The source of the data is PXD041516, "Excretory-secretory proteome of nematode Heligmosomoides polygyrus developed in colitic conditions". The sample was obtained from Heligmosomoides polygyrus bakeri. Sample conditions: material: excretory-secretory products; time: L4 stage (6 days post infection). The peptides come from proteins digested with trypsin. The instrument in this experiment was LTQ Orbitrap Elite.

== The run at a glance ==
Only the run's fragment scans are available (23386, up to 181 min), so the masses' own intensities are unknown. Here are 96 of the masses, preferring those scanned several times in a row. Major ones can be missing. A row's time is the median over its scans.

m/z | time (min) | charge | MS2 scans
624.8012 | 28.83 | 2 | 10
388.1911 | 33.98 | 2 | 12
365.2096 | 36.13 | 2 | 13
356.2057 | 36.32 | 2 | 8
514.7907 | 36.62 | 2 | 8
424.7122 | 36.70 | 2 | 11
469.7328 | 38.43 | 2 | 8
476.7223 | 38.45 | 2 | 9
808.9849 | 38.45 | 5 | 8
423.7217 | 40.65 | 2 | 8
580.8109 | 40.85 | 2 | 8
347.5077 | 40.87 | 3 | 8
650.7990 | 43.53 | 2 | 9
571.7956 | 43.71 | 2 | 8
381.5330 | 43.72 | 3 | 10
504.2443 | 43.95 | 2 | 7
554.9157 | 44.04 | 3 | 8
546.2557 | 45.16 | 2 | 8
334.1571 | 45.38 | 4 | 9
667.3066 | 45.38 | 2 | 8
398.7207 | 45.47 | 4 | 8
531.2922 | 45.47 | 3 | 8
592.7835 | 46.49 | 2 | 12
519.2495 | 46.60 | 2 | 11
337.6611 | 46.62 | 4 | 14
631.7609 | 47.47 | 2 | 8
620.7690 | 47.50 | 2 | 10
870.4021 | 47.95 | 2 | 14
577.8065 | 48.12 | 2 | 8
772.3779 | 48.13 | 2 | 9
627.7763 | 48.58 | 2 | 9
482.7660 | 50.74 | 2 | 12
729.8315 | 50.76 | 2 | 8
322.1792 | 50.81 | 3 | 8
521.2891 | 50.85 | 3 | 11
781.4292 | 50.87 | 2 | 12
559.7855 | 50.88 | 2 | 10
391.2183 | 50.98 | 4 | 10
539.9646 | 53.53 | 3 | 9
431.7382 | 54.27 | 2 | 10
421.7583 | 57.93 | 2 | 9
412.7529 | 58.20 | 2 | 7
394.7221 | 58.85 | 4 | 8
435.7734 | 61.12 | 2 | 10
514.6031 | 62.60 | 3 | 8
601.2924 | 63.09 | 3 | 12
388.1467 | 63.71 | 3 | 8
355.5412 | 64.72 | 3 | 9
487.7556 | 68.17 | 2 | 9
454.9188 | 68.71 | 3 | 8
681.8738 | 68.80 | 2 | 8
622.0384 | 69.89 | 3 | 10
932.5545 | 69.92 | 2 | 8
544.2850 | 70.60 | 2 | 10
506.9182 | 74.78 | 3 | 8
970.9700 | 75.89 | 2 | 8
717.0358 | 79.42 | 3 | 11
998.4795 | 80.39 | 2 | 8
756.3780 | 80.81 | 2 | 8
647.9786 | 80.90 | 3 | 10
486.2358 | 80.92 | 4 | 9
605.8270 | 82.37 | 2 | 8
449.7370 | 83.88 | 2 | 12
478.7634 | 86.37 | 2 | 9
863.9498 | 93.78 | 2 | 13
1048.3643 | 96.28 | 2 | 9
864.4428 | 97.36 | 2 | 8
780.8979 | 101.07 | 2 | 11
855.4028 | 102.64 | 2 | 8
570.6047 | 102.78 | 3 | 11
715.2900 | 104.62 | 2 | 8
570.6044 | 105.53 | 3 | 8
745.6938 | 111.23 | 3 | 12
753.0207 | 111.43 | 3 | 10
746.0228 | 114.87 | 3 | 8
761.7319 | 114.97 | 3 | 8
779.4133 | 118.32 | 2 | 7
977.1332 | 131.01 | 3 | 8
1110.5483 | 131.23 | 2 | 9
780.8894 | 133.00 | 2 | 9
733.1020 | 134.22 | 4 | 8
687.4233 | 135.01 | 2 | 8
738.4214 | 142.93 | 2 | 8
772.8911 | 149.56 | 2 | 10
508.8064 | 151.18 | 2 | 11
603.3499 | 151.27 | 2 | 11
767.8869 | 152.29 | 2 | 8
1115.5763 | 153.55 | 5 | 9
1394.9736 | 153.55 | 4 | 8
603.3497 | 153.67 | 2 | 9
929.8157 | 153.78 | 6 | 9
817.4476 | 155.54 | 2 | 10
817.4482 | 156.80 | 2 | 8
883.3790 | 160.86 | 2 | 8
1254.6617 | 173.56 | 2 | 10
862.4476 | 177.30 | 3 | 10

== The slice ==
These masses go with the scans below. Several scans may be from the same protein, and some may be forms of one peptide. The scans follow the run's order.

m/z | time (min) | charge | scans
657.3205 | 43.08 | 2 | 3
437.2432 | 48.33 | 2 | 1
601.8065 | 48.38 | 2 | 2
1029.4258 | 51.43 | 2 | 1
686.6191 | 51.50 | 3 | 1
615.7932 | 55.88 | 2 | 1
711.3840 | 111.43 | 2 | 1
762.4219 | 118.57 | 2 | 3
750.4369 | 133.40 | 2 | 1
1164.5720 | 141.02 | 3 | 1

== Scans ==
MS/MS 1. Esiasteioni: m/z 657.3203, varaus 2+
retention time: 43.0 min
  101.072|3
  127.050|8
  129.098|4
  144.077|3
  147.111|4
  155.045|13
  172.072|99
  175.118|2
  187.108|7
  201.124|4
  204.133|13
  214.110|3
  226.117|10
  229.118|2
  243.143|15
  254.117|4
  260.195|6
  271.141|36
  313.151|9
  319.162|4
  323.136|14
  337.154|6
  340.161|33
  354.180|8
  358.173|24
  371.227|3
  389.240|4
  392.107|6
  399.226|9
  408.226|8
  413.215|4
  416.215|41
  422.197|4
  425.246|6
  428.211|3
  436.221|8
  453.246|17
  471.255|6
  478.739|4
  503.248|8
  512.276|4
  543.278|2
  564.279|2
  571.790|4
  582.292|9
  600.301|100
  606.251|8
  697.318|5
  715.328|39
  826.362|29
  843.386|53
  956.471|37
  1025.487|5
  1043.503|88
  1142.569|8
Labelled peaks: imm Q = 101.072, a2 = 144.077, y1 = 147.111, b2-NH3 = 155.045, b2 = 172.072, y2-NH3 = 187.108, internal-SI = 201.124, y2 = 204.133, a3 = 243.143, b3-NH3 = 254.117, b3 = 271.141, y3 = 319.162, b4-H2O = 340.161, b4 = 358.173, y4 = 416.215, y8++ = 422.197, b5-H2O = 453.246, b5 = 471.255, y9++ = 478.739, y5 = 503.248, y11++ = 571.790, b6-NH3 = 582.292, y6 = 600.301, b7-NH3 = 697.318, y7 = 715.328, y8-NH3 = 826.362, y8 = 843.386, y9 = 956.471, y10-H2O = 1025.487, y10 = 1043.503, y11 = 1142.569
Proposed peptide: GNVSIQDPSPDGK (confidence 99%)
From: Intermediate filament protein A (HPBE_LOCUS11501, A0A3P8CL22)

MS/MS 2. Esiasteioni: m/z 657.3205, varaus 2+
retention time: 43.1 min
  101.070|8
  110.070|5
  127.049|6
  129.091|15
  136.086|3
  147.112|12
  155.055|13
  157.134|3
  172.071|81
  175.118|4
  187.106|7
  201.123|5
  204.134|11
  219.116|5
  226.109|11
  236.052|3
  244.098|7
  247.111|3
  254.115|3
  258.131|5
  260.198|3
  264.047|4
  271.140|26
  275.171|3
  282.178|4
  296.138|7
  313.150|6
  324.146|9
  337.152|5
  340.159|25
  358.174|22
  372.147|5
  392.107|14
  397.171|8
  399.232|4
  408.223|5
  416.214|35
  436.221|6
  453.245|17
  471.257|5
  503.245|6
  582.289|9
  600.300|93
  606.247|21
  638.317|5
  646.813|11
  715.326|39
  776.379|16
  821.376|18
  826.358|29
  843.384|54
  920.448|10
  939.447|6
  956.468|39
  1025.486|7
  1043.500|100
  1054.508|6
The same precursor as scan 1 and at about the same time. Recurring here: scan 1's y2, y4, y5, y6, y7, y8, y9 and y10.
Labelled peaks: imm Q = 101.070, y1 = 147.112, b2 = 172.071, y2-NH3 = 187.106, internal-SI = 201.123, y2 = 204.134, b3-NH3 = 254.115, b3 = 271.140, b4-H2O = 340.159, b4 = 358.174, internal-DPSP = 397.171, y4 = 416.214, b5-H2O = 453.245, b5 = 471.257, y5 = 503.245, b6-NH3 = 582.289, y6 = 600.300, y7 = 715.326, y8-NH3 = 826.358, y8 = 843.384, y9-NH3 = 939.447, y9 = 956.468, y10-H2O = 1025.486, y10 = 1043.500
Proposed peptide: GNVSIQDPSPDGK (confidence 99%)
From: Intermediate filament protein A (HPBE_LOCUS11501, A0A3P8CL22)

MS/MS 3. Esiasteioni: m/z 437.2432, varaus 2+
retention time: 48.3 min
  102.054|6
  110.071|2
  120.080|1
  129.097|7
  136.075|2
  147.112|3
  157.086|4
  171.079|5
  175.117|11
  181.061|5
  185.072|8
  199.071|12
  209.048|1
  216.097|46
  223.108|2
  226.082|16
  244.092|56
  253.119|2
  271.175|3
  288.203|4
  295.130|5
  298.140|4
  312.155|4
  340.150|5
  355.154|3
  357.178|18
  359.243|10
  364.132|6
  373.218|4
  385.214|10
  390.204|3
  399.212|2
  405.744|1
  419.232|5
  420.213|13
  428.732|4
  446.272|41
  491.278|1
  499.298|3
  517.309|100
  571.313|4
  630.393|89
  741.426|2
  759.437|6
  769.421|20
Labelled peaks: imm E = 102.054, y1 = 175.117, a2 = 216.097, b2-H2O = 226.082, b2 = 244.092, y2-NH3 = 271.175, y2 = 288.203, b3-NH3 = 340.150, b3 = 357.178, y3 = 359.243, p-NH3++ = 428.732, y4 = 446.272, y5-H2O = 499.298, y5 = 517.309, y6 = 630.393, y7-H2O = 741.426, y7 = 759.437
Proposed peptide: NELASAIR (confidence 99%)
From: Intermediate filament protein A (HPBE_LOCUS11501, A0A3P8CL22)

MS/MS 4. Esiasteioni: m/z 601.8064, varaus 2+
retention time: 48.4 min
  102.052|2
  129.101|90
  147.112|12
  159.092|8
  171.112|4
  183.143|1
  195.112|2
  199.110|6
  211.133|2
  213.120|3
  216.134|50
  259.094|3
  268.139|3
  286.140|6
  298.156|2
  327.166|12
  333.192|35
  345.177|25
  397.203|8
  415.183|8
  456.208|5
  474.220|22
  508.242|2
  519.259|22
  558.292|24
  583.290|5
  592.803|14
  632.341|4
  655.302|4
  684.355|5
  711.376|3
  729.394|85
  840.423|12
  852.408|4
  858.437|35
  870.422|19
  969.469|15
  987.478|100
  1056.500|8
Labelled peaks: y1-H2O = 129.101, y1 = 147.112, imm W = 159.092, internal-IG = 171.112, b2-NH3 = 199.110, b2 = 216.134, internal-EE = 259.094, b5++ = 286.140, b3-H2O = 327.166, y2 = 333.192, b3 = 345.177, b4-H2O = 456.208, b4 = 474.220, y4 = 519.259, y9++ = 558.292, internal-PIGEW = 583.290, p-H2O++ = 592.803, y5 = 632.341, b6 = 684.355, y6-H2O = 711.376, y6 = 729.394, y7-H2O = 840.423, b8-H2O = 852.408, y7 = 858.437, b8 = 870.422, y8-H2O = 969.469, y8 = 987.478, b9 = 1056.500
Proposed peptide: SKEEPIGEWK (confidence 99%)
From: Intermediate filament protein A (HPBE_LOCUS11501, A0A3P8CL22)

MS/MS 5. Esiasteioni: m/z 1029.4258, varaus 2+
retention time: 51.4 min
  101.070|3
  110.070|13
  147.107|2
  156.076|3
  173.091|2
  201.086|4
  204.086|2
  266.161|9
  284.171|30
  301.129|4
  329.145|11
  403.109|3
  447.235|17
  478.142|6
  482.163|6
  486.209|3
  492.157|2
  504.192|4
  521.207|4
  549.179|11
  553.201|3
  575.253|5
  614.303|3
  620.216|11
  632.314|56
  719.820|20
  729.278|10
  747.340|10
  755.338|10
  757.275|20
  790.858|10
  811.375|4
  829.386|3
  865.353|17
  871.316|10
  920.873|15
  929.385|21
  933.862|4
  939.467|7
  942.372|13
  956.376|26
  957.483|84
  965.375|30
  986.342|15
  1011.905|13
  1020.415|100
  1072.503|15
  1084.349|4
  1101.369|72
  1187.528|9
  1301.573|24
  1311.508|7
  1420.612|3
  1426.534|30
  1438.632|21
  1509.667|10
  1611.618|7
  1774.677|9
Labelled peaks: imm Q = 101.070, imm H = 110.070, a2 = 173.091, b2 = 201.086, y2-H2O = 266.161, y2 = 284.171, internal-YH = 301.129, b3 = 329.145, y3 = 447.235, b4 = 478.142, internal-HNDD = 482.163, internal-GQYH = 486.209, b5 = 549.179, b6 = 620.216, y5 = 632.314, y12++ = 719.820, a7 = 729.278, y6 = 747.340, y13++ = 755.338, b7 = 757.275, y14++ = 790.858, y15++ = 865.353, b8 = 871.316, y16-NH3++ = 920.873, y16++ = 929.385, y8-H2O = 939.467, b17++ = 956.376, y8 = 957.483, b9 = 986.342, p-H2O++ = 1020.415, y9 = 1072.503, b10-NH3 = 1084.349, b10 = 1101.369, y10 = 1187.528, y11 = 1301.573, b12 = 1311.508, y12-H2O = 1420.612, b13 = 1426.534, y12 = 1438.632, y13 = 1509.667, b15 = 1611.618, b16 = 1774.677
Proposed peptide: AEQC[Methylthio]AAHNDDPLDGQYHK (confidence 99%)
From: Uncharacterized protein (HPBE_LOCUS45, A0A3P7UCB9)

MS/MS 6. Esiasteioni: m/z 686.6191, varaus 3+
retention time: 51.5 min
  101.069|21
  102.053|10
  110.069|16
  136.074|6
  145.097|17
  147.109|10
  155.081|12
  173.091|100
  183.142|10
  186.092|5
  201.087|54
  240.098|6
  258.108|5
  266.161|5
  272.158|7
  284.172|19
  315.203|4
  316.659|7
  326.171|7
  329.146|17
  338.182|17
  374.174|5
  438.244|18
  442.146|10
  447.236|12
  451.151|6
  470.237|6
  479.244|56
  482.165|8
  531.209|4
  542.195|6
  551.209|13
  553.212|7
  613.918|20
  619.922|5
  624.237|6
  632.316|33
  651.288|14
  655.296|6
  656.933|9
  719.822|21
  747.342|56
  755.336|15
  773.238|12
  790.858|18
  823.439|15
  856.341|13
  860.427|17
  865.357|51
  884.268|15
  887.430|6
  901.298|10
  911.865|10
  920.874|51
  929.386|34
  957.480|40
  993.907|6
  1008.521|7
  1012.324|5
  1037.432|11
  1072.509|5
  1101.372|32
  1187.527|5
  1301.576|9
The same neutral mass as scan 5, at another charge and at about the same time. The peaks in common include that scan's y9, y10, y11, y12++, y13++, y14++, y15++ and y16++.
Labelled peaks: imm Q = 101.069, imm H = 110.069, imm Y = 136.074, a2 = 173.091, b2 = 201.087, internal-EQ-H2O = 240.098, internal-EQ = 258.108, y2-H2O = 266.161, y2 = 284.172, y5++ = 316.659, internal-DPL = 326.171, b3 = 329.146, y6++ = 374.174, y3 = 447.236, y8-H2O++ = 470.237, y8++ = 479.244, internal-HNDD = 482.165, y16+++ = 619.922, y5 = 632.316, y11++ = 651.288, y12++ = 719.822, y6 = 747.342, y13++ = 755.336, y14++ = 790.858, y7 = 860.427, y15++ = 865.357, y16-NH3++ = 920.874, y16++ = 929.386, y8 = 957.480, y17++ = 993.907, y9 = 1072.509, b10 = 1101.372, y10 = 1187.527, y11 = 1301.576
Proposed peptide: AEQC[Methylthio]AAHNDDPLDGQYHK (confidence 99%)
From: Uncharacterized protein (HPBE_LOCUS45, A0A3P7UCB9)

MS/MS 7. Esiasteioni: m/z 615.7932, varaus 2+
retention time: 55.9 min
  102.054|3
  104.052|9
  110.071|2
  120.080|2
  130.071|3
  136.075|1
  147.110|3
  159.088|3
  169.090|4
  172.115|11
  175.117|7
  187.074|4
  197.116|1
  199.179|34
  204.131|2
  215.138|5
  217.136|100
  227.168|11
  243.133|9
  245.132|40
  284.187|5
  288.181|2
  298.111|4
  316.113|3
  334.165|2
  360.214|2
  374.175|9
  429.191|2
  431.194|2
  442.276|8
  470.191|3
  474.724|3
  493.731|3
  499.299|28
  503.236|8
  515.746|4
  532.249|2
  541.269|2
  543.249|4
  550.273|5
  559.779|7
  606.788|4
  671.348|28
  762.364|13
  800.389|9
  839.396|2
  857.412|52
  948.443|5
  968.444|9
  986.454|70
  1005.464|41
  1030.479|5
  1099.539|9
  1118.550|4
Labelled peaks: imm E = 102.054, imm M = 104.052, y1 = 175.117, internal-EG = 187.074, internal-LE-CO = 215.138, a2 = 217.136, internal-LE = 243.133, b2 = 245.132, internal-EGE = 316.113, b3 = 374.175, b4 = 431.194, y4 = 442.276, y10++ = 493.731, y5 = 499.299, y11-H2O++ = 541.269, y11++ = 550.273, p-H2O++ = 606.788, y7 = 671.348, y8 = 800.389, y9-H2O = 839.396, y9 = 857.412, y10-H2O = 968.444, y10 = 986.454, y11 = 1099.539
Proposed peptide: MLEGEGDGPGLR (confidence 99%)
From: Intermediate filament protein A (HPBE_LOCUS11501, A0A3P8CL22)
Likely interfering peptide: IIGWGEEDGKK (2+, m/z 616.32): y7 = 762.364, y8 = 948.443, y9 = 1005.464, y10 = 1118.550

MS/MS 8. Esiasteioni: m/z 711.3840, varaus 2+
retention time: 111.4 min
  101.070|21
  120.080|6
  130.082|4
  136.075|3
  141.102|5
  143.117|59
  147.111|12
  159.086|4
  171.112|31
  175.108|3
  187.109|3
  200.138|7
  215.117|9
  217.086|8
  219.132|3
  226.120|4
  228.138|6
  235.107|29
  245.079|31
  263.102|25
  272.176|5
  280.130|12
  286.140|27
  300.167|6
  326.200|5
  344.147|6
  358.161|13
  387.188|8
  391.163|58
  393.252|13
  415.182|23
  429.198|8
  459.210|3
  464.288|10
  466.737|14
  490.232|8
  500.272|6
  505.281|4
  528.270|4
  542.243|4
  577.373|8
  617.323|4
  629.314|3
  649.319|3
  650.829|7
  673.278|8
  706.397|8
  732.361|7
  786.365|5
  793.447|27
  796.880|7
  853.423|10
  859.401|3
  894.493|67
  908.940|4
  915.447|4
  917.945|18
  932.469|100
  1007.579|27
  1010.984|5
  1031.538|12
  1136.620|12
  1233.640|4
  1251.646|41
Labelled peaks: imm F = 120.080, a2 = 143.117, y1 = 147.111, b2 = 171.112, internal-DE = 245.079, b3 = 286.140, internal-VDE = 344.147, internal-DEL = 358.161, a4 = 387.188, y3 = 393.252, b4 = 415.182, internal-DELT = 459.210, y4 = 464.288, a5 = 500.272, b5 = 528.270, y5 = 577.373, y11-H2O++ = 617.323, b6 = 629.314, y7 = 793.447, y8 = 894.493, y9 = 1007.579, y10 = 1136.620, y11-H2O = 1233.640, y11 = 1251.646
Proposed peptide: AVDELTSELAFVK (confidence 90%)
From: Prefoldin subunit 3 (HPBE_LOCUS10629, A0A183FRX4)

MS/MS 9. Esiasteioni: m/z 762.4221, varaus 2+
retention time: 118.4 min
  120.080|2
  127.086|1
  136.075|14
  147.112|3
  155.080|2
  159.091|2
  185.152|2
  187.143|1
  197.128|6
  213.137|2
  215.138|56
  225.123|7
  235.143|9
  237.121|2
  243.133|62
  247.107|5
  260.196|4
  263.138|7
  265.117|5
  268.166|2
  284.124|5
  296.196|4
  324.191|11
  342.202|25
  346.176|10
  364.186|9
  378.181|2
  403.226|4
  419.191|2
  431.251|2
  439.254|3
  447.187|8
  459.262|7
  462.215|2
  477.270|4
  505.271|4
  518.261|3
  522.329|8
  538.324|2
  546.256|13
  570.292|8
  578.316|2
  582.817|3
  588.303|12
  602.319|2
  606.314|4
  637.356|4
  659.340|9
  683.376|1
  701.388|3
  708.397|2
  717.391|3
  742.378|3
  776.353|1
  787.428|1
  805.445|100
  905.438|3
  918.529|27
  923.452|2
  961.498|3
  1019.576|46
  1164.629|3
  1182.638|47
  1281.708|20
Labelled peaks: imm Y = 136.075, y1 = 147.112, a2 = 215.138, b2-H2O = 225.123, internal-VY-CO = 235.143, internal-YT-CO = 237.121, b2 = 243.133, internal-YT-H2O = 247.107, y2 = 260.196, internal-VY = 263.138, internal-YT = 265.117, internal-PAD = 284.124, b3-H2O = 324.191, b3 = 342.202, internal-VYT-H2O = 346.176, internal-VYT = 364.186, y7++ = 403.226, internal-PADY = 447.187, internal-IVYT = 477.270, y4 = 522.329, internal-PADYV = 546.256, a5 = 578.316, y10-H2O++ = 582.817, b5-H2O = 588.303, b5 = 606.314, y5 = 637.356, internal-PADYVL = 659.340, b6-H2O = 701.388, y6 = 708.397, y7-H2O = 787.428, y7 = 805.445, y8 = 918.529, y9 = 1019.576, y10-H2O = 1164.629, y10 = 1182.638, y11 = 1281.708
Proposed peptide: EIVYTLPADYVLK (confidence 99%)
From: Intermediate filament protein A (HPBE_LOCUS11501, A0A3P8CL22)

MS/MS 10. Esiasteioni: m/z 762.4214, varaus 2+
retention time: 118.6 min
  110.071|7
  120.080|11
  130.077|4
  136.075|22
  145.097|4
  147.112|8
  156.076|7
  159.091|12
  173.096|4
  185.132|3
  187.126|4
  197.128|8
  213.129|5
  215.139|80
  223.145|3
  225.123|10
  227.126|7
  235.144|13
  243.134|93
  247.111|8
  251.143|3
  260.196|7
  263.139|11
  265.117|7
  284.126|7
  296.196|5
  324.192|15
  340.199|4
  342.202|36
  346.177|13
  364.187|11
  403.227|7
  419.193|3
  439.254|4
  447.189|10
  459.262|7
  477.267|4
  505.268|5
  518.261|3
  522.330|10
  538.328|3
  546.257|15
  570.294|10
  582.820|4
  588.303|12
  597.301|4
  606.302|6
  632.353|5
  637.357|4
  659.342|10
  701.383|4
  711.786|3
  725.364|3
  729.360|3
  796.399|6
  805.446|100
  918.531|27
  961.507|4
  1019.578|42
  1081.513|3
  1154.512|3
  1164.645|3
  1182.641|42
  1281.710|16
Same precursor as scan 9 and at about the same time. The peaks in common include that scan's y4, y5, y7, y7++, y8, y9, y10 and y11.
Labelled peaks: imm Y = 136.075, y1 = 147.112, a2 = 215.139, b2-H2O = 225.123, internal-VY-CO = 235.144, b2 = 243.134, y2 = 260.196, internal-VY = 263.139, internal-YT = 265.117, internal-PAD = 284.126, b3-H2O = 324.192, b3 = 342.202, internal-VYT-H2O = 346.177, internal-VYT = 364.187, y7++ = 403.227, internal-PADY = 447.189, b4 = 505.268, y4 = 522.330, internal-PADYV = 546.257, y10-H2O++ = 582.820, b5-H2O = 588.303, y11-H2O++ = 632.353, y5 = 637.357, internal-PADYVL = 659.342, b6-H2O = 701.383, y7 = 805.446, y8 = 918.531, y9 = 1019.578, y10 = 1182.641, y11 = 1281.710
Proposed peptide: EIVYTLPADYVLK (confidence 99%)
From: Intermediate filament protein A (HPBE_LOCUS11501, A0A3P8CL22)

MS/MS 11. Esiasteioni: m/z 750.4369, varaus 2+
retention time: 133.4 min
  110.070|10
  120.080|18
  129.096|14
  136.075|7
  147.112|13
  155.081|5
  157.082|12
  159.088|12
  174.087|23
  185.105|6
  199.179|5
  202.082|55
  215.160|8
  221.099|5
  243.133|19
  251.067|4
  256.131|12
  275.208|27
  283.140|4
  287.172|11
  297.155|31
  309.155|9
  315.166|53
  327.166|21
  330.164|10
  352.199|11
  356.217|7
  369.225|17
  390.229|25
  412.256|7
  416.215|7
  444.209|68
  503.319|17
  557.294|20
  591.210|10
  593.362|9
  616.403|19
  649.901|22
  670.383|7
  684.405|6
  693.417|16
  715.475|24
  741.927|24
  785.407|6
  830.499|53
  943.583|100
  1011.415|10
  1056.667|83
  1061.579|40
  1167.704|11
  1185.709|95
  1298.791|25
Labelled peaks: y1 = 147.112, a2 = 174.087, b2 = 202.082, internal-LE = 243.133, y2 = 275.208, a3 = 287.172, b3-H2O = 297.155, b3 = 315.166, internal-SLE = 330.164, internal-LEI = 356.217, a4 = 416.215, b4 = 444.209, y4 = 503.319, b5 = 557.294, y10++ = 593.362, y5 = 616.403, y11++ = 649.901, b6 = 670.383, y12-H2O++ = 684.405, y12++ = 693.417, y6 = 715.475, p-NH3++ = 741.927, b7 = 785.407, y7 = 830.499, y8 = 943.583, y9 = 1056.667, y10-H2O = 1167.704, y10 = 1185.709, y11 = 1298.791
Proposed peptide: NSLEILDVLIDKK (confidence 99%)
From: Prefoldin subunit 3 (HPBE_LOCUS10629, A0A183FRX4)

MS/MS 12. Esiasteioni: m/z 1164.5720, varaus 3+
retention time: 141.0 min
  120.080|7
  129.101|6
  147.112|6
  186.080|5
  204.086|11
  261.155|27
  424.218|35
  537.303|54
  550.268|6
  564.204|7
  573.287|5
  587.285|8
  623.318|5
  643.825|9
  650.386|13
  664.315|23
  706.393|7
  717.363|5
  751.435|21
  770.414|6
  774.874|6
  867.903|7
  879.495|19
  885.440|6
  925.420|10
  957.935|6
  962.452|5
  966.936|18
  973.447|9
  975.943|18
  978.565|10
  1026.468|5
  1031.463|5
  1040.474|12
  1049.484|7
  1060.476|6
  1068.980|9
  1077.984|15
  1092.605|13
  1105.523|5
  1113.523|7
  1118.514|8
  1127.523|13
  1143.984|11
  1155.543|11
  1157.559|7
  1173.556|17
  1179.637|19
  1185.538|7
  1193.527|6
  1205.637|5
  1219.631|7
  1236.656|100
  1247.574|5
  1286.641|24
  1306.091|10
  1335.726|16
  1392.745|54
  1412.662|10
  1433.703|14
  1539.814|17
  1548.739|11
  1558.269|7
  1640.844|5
Labelled peaks: imm F = 120.080, y1-H2O = 129.101, y1 = 147.112, y2 = 261.155, y3 = 424.218, y4 = 537.303, b6 = 550.268, b12++ = 587.285, b13++ = 643.825, y5 = 650.386, b7 = 664.315, b14++ = 717.363, y6 = 751.435, y14++ = 770.414, b15++ = 774.874, b17++ = 867.903, y7 = 879.495, b18++ = 925.420, b19-H2O++ = 966.936, b10 = 973.447, b19++ = 975.943, y8 = 978.565, b20-H2O++ = 1040.474, b20++ = 1049.484, b11 = 1060.476, b21-H2O++ = 1068.980, b21++ = 1077.984, y9 = 1092.605, b22-H2O++ = 1118.514, b22++ = 1127.523, b12-H2O = 1155.543, b12 = 1173.556, y10 = 1179.637, y11-NH3 = 1219.631, y11 = 1236.656, b25-H2O++ = 1247.574, b13 = 1286.641, b26++ = 1306.091, y12 = 1335.726, y13 = 1392.745, b14 = 1433.703, y14 = 1539.814, b15 = 1548.739, y15 = 1640.844
Proposed peptide: GQGGIHNPPDSLLFDGEDTFGVGSNVQTILYNK isolated at M+2 (confidence 99%)
From: Intermediate filament protein A (HPBE_LOCUS11501, A0A3P8CL22)

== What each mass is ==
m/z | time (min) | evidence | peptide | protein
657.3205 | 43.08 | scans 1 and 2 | GNVSIQDPSPDGK | Intermediate filament protein A (A0A3P8CL22)
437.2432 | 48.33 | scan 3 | NELASAIR | Intermediate filament protein A (A0A3P8CL22)
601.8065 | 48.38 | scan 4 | SKEEPIGEWK | Intermediate filament protein A (A0A3P8CL22)
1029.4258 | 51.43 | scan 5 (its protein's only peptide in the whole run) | AEQC[Methylthio]AAHNDDPLDGQYHK | Uncharacterized protein (A0A3P7UCB9) (rests on one peptide)
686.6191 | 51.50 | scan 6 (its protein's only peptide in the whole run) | AEQC[Methylthio]AAHNDDPLDGQYHK | Uncharacterized protein (A0A3P7UCB9) (rests on one peptide)
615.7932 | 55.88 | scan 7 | MLEGEGDGPGLR | Intermediate filament protein A (A0A3P8CL22)
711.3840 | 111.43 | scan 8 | AVDELTSELAFVK | Prefoldin subunit 3 (A0A183FRX4)
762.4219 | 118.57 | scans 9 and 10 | EIVYTLPADYVLK | Intermediate filament protein A (A0A3P8CL22)
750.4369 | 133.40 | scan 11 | NSLEILDVLIDKK | Prefoldin subunit 3 (A0A183FRX4)
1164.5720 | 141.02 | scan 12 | GQGGIHNPPDSLLFDGEDTFGVGSNVQTILYNK isolated at M+2 | Intermediate filament protein A (A0A3P8CL22)

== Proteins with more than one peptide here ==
- Scans 1, 2, 3, 4, 7, 9, 10 and 12: 6 peptides of Intermediate filament protein A (HPBE_LOCUS11501, A0A3P8CL22). These scans cover residues 274-281, 414-425, 465-477, 487-496, 506-518 and 529-561 of its 578 residues.
- Scans 8 and 11: 2 peptides of Prefoldin subunit 3 (HPBE_LOCUS10629, A0A183FRX4). These scans cover residues 53-65 and 124-136 of its 163 residues.